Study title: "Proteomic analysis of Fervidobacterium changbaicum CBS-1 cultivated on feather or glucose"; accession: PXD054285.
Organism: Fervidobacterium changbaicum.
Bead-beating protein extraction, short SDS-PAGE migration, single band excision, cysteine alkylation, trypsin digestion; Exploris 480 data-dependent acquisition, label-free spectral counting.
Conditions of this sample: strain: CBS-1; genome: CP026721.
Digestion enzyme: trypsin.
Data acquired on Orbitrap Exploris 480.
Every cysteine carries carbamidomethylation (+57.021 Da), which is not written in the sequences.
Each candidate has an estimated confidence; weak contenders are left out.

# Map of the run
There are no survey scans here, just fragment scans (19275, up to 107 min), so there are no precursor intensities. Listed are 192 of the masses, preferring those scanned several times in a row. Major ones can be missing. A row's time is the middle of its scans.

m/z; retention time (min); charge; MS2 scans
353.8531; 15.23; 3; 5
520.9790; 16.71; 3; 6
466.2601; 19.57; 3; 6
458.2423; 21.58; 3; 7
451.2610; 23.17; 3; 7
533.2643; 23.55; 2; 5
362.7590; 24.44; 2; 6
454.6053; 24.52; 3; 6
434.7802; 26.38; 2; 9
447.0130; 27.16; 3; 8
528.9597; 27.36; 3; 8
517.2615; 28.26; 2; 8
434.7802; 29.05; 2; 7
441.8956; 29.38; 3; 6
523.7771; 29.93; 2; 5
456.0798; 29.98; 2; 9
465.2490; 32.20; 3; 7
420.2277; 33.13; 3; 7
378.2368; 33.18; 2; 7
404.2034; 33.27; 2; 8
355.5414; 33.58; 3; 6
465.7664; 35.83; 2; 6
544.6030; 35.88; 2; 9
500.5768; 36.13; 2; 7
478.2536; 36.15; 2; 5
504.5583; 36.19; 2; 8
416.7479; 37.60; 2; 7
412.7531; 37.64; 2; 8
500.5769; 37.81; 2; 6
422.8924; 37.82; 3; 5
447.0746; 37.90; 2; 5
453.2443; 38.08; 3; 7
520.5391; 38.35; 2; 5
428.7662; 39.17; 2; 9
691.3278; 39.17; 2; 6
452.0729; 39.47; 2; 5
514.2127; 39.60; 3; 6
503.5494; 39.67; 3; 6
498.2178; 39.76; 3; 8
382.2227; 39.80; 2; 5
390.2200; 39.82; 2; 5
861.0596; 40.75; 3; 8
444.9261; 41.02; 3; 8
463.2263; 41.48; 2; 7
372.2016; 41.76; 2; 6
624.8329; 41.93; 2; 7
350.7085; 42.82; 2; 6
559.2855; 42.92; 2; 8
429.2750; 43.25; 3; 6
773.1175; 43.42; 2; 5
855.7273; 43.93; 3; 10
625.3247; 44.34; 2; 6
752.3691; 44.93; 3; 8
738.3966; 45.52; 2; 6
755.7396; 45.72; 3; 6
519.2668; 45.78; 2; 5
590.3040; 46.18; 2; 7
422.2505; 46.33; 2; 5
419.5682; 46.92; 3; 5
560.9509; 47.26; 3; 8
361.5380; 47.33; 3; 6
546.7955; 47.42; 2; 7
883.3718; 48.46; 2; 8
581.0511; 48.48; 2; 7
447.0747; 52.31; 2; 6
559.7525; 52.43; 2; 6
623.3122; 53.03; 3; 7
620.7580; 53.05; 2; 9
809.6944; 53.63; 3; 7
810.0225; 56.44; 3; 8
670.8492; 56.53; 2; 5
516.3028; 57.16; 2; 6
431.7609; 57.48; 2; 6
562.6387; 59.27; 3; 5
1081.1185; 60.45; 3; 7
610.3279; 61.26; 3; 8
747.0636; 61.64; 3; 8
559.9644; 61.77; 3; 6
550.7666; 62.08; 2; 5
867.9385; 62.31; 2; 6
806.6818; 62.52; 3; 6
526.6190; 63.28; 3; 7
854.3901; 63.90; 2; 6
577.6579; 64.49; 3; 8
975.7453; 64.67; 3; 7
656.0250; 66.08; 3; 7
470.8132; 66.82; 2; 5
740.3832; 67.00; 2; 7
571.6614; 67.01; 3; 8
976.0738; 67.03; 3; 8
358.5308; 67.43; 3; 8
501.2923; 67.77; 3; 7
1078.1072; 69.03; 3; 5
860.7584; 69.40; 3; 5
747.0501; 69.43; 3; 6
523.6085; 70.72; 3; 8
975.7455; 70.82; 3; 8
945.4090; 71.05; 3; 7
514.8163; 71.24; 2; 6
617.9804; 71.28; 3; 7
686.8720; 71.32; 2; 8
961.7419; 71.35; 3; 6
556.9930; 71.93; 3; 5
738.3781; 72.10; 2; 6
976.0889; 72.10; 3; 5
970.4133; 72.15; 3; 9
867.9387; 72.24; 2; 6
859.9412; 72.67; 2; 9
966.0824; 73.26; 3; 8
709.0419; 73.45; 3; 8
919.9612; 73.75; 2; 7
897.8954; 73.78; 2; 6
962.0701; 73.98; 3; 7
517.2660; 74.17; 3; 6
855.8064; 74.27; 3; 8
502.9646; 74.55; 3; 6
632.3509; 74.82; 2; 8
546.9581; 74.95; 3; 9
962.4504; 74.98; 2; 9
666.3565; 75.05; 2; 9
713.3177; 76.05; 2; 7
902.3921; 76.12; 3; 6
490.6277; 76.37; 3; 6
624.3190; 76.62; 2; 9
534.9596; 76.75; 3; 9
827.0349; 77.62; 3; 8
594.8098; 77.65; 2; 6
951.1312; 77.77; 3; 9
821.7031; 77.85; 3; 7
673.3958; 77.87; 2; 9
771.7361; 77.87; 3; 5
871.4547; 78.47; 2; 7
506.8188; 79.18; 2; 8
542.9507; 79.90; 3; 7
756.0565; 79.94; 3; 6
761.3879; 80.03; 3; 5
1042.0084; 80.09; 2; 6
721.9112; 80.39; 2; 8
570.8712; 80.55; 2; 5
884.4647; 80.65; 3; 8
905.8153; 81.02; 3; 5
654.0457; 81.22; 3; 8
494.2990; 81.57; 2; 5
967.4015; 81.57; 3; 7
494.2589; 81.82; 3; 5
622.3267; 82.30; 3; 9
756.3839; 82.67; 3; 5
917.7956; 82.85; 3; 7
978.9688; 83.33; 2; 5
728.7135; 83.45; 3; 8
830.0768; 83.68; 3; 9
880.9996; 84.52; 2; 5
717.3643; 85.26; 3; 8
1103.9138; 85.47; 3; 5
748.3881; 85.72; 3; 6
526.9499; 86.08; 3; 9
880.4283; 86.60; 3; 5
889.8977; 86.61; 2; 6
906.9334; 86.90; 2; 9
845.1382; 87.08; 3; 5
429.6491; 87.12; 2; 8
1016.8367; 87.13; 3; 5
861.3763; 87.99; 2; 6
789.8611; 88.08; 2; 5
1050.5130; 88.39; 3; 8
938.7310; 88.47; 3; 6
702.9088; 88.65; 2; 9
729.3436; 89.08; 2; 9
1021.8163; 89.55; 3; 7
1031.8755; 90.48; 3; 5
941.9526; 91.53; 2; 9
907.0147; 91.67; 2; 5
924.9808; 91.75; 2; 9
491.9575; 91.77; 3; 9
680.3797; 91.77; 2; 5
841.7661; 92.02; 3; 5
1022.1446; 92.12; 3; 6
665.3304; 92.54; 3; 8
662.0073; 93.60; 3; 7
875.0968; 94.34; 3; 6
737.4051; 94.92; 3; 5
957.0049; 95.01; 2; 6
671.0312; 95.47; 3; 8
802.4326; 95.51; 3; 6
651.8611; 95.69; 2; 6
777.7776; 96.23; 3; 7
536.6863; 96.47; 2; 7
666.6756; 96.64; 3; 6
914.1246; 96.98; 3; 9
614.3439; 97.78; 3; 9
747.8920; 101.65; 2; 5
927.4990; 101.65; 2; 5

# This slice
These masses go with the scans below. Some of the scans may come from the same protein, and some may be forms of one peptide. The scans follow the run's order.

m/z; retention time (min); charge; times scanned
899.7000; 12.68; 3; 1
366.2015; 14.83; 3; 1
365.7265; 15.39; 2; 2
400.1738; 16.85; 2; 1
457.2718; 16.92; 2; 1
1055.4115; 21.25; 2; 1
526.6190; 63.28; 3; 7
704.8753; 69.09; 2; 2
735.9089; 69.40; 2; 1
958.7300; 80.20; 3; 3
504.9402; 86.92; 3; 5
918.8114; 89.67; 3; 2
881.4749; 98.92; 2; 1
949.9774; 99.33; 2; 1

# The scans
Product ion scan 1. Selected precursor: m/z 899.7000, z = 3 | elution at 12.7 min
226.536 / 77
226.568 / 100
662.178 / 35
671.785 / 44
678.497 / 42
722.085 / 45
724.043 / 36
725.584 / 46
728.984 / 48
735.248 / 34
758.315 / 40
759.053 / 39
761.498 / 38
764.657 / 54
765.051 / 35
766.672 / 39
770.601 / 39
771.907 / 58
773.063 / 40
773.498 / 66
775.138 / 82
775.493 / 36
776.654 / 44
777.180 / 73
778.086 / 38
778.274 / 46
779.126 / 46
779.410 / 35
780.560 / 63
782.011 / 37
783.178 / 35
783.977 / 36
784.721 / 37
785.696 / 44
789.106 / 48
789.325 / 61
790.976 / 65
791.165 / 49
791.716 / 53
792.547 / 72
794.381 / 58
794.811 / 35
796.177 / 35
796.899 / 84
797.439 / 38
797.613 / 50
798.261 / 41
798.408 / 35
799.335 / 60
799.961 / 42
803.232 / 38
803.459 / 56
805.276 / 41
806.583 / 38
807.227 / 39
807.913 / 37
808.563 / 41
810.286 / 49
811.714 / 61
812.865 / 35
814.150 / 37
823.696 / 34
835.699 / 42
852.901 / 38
Suggested sequence: no reliable match

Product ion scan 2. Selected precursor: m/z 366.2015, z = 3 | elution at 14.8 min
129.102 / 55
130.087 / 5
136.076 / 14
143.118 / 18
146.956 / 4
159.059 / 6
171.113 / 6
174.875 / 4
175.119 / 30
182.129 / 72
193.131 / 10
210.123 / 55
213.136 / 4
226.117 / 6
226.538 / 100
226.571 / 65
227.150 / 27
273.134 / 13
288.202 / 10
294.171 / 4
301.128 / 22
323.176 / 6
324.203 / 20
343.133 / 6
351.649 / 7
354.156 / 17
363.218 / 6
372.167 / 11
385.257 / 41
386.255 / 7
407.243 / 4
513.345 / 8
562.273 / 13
Suggested sequence: HYAPDKPLR - 0.99
Explained peaks:
136.08 → imm Y
175.12 → y1
193.13 → y3²⁺
273.13 → a2
288.20 → y2
301.13 → b2
354.16 → b3-H2O
363.22 → y6²⁺
372.17 → b3
385.26 → y3
513.35 → y4

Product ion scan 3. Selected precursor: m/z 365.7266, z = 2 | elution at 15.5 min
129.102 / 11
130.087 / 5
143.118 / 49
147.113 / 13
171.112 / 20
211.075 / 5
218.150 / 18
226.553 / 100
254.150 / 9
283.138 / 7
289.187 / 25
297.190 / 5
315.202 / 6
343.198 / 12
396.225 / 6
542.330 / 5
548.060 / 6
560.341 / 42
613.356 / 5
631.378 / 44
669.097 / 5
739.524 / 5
Suggested sequence: no reliable match

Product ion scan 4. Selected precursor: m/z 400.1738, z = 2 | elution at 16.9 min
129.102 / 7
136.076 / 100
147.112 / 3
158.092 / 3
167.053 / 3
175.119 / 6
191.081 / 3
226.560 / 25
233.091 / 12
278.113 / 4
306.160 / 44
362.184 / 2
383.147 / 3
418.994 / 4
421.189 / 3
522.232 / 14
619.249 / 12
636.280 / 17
Suggested sequence: unassigned

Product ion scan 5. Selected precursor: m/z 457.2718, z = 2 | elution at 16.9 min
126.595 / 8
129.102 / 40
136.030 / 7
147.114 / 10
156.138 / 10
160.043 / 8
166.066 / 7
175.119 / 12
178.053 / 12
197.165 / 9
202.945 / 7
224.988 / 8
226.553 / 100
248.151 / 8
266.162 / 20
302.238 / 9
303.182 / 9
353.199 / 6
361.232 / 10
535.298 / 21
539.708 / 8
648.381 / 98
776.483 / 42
Suggested sequence: HKLAFAAR - 0.90
Explained peaks:
175.12 → y1
248.15 → b2-H2O
266.16 → b2
361.23 → b3-H2O
535.30 → y5
648.38 → y6
776.48 → y7

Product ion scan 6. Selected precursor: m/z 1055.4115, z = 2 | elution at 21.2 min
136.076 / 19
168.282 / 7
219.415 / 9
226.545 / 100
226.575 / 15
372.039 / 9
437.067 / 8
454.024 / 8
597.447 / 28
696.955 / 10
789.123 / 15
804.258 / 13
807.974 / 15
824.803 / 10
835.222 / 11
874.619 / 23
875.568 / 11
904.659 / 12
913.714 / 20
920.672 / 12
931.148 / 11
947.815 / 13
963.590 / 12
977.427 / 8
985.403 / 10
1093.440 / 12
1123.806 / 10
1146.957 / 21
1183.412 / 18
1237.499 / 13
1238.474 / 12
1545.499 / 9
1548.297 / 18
Suggested sequence: none found

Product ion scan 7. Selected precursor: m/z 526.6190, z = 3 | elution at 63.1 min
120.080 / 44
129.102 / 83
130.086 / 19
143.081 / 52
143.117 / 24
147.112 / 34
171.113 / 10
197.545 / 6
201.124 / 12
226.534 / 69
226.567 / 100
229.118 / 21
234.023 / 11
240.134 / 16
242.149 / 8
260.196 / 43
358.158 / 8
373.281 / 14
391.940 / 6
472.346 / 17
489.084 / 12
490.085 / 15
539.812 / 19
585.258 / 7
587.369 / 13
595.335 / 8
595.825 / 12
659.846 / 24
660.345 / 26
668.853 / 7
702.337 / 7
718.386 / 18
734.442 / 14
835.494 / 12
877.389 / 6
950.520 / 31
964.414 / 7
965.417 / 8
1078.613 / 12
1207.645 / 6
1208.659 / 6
Suggested sequence: VAAEEKDTFDVLLK - 0.99
Explained peaks:
120.08 → imm F
129.10 → y1-H2O
130.09 → y1-NH3
143.08 → int AA
143.12 → a2
147.11 → y1
171.11 → b2
242.15 → b3
260.20 → y2
373.28 → y3
472.35 → y4
539.81 → y9²⁺
587.37 → y5
595.83 → y10-NH3²⁺
659.85 → y11-H2O²⁺
660.35 → y11-NH3²⁺
668.85 → y11²⁺
734.44 → y6
835.49 → y7
950.52 → y8
1078.61 → y9
1207.65 → y10

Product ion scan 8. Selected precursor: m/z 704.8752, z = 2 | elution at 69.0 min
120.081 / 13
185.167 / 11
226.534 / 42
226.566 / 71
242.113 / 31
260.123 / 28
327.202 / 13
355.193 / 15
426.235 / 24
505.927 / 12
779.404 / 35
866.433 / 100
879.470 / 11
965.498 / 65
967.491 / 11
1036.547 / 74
Suggested sequence: TGTLAVSGFIEASR - 0.90
Explained peaks:
120.08 → imm F
242.11 → b3-H2O
260.12 → b3
355.19 → b4-H2O
426.24 → b5-H2O
779.40 → y7
866.43 → y8
965.50 → y9
1036.55 → y10

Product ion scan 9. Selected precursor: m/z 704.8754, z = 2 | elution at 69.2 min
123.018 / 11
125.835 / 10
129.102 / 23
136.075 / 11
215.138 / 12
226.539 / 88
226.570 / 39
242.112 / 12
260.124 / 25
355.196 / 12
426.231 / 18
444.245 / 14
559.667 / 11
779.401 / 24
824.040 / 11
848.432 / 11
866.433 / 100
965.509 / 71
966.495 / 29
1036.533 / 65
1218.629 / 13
The same precursor as scan 8 and at about the same time. The peaks in common include that scan's b3, y7, y8, y9 and y10.
Suggested sequence: TGTLAVSGFIEASR - 0.90
Explained peaks:
215.14 → int TL
242.11 → b3-H2O
260.12 → b3
355.20 → b4-H2O
426.23 → b5-H2O
444.25 → b5
779.40 → y7
848.43 → y8-H2O
866.43 → y8
965.51 → y9
1036.53 → y10

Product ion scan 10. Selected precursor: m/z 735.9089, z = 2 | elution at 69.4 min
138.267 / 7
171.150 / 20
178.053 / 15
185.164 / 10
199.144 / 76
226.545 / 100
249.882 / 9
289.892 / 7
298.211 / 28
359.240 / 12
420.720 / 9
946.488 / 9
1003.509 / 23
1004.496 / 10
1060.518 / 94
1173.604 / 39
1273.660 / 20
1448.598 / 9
Suggested sequence: VVVIGGGNVAMDIAR - 0.90
Explained peaks:
171.15 → a2
199.14 → b2
298.21 → b3
359.24 → y3
1003.51 → y10
1060.52 → y11
1173.60 → y12

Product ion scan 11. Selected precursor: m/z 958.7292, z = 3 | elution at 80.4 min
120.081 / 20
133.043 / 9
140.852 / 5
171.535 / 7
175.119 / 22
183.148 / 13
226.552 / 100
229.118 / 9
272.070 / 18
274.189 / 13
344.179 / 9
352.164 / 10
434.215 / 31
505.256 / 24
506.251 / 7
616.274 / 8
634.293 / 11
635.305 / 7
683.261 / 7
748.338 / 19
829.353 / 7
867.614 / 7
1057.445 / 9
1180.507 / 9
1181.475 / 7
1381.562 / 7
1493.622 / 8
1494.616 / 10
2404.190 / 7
Suggested sequence: unidentified

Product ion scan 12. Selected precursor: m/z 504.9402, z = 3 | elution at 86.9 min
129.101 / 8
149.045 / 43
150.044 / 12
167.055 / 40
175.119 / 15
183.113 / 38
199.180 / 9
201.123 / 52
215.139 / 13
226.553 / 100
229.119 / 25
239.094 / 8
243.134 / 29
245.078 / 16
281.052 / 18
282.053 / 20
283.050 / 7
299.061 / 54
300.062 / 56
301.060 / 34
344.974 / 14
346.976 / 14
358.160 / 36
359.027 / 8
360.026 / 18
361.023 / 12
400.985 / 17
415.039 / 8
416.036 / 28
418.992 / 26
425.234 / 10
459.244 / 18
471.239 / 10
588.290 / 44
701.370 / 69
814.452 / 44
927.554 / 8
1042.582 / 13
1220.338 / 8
Suggested sequence: EVIEDIIIEFHR - 0.99
Explained peaks:
175.12 → y1
201.12 → a2
229.12 → b2
358.16 → int IED
459.24 → y3
471.24 → b4
588.29 → y4
701.37 → y5
814.45 → y6
927.55 → y7
1042.58 → y8

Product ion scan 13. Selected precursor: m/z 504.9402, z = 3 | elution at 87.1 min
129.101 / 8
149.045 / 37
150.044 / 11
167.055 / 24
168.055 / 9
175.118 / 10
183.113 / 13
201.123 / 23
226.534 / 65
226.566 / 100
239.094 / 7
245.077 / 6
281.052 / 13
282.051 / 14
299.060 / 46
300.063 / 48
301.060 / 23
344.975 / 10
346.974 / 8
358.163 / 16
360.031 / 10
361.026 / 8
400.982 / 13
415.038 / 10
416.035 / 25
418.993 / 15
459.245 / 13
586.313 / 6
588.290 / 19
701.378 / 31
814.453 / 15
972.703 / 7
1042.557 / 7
The same precursor as scan 12 and at about the same time. Shared peaks include that scan's y1, y3, y4, y5 and y6.
Suggested sequence: EVIEDIIIEFHR - 0.99
Explained peaks:
175.12 → y1
201.12 → a2
459.25 → y3
586.31 → y9²⁺
588.29 → y4
701.38 → y5
814.45 → y6
1042.56 → y8

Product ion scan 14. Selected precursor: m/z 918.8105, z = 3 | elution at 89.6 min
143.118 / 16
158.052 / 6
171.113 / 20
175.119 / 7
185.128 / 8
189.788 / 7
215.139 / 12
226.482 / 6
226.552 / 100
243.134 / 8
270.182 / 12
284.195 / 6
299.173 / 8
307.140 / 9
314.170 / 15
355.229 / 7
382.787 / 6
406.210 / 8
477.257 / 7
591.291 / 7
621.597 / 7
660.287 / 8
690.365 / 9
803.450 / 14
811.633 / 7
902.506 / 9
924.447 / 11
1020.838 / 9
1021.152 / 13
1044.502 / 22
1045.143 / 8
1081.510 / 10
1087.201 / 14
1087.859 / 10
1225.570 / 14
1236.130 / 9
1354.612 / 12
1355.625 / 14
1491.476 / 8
Suggested sequence: AVIAEGMESGGHIGEVTTLVLVNAVCK - 0.90
Explained peaks:
143.12 → a2
171.11 → b2
284.20 → b3
307.14 → y2
314.17 → int IAE
355.23 → b4
406.21 → y3
477.26 → y4
591.29 → y5
690.37 → y6
803.45 → y7
902.51 → y8
1236.13 → y24²⁺

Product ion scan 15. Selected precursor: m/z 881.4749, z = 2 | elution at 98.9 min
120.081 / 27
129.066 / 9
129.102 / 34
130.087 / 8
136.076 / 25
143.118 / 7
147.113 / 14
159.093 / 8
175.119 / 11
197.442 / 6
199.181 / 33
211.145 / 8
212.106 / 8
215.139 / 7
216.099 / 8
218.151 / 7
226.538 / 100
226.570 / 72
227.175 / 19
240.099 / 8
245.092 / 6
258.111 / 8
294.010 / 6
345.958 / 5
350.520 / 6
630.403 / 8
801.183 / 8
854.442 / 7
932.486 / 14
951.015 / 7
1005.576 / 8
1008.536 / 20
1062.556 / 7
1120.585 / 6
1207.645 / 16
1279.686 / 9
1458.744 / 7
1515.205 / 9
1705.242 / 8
Suggested sequence: LIEQASDFDIWLLAK - 0.99
Explained peaks:
120.08 → imm F
129.10 → y1-H2O
130.09 → y1-NH3
147.11 → y1
159.09 → imm W
199.18 → a2
218.15 → y2
227.18 → b2
630.40 → y5
1005.58 → y8
1120.59 → y9
1207.65 → y10

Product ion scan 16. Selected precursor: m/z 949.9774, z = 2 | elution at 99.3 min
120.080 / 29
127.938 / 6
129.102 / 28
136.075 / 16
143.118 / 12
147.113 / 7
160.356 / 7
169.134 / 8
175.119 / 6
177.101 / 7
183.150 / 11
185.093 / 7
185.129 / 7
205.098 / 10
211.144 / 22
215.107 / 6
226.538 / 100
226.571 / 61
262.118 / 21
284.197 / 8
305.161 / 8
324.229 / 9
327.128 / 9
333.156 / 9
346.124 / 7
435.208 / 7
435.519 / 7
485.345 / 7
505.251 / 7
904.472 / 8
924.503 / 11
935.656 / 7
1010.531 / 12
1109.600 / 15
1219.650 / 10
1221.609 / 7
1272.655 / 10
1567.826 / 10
Suggested sequence: GFGAFFYVQDFNFLVK - 0.90
Explained peaks:
120.08 → imm F
129.10 → y1-H2O
136.08 → imm Y
147.11 → y1
177.10 → a2
205.10 → b2
262.12 → b3
305.16 → a4
333.16 → b4
1010.53 → y8
1109.60 → y9
1272.66 → y10

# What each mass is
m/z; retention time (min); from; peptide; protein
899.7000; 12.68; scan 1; unlabelled; -
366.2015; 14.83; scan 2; HYAPDKPLR; -
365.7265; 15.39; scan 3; unlabelled; -
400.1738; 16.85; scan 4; unlabelled; -
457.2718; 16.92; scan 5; HKLAFAAR; -
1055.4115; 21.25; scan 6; unlabelled; -
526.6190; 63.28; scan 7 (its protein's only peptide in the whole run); VAAEEKDTFDVLLK; rplL (rests on one peptide)
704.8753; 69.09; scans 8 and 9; TGTLAVSGFIEASR; -
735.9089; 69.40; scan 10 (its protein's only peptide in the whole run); VVVIGGGNVAMDIAR; 4Fe-4S dicluster domain-containing protein (A0ABX5QT49) (rests on one peptide)
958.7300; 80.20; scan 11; unlabelled; -
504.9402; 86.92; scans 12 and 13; EVIEDIIIEFHR; -
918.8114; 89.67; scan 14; AVIAEGMESGGHIGEVTTLVLVNAVCK; -
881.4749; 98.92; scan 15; LIEQASDFDIWLLAK; -
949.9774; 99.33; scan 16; GFGAFFYVQDFNFLVK; DegV family protein (A0ABX5QPT9)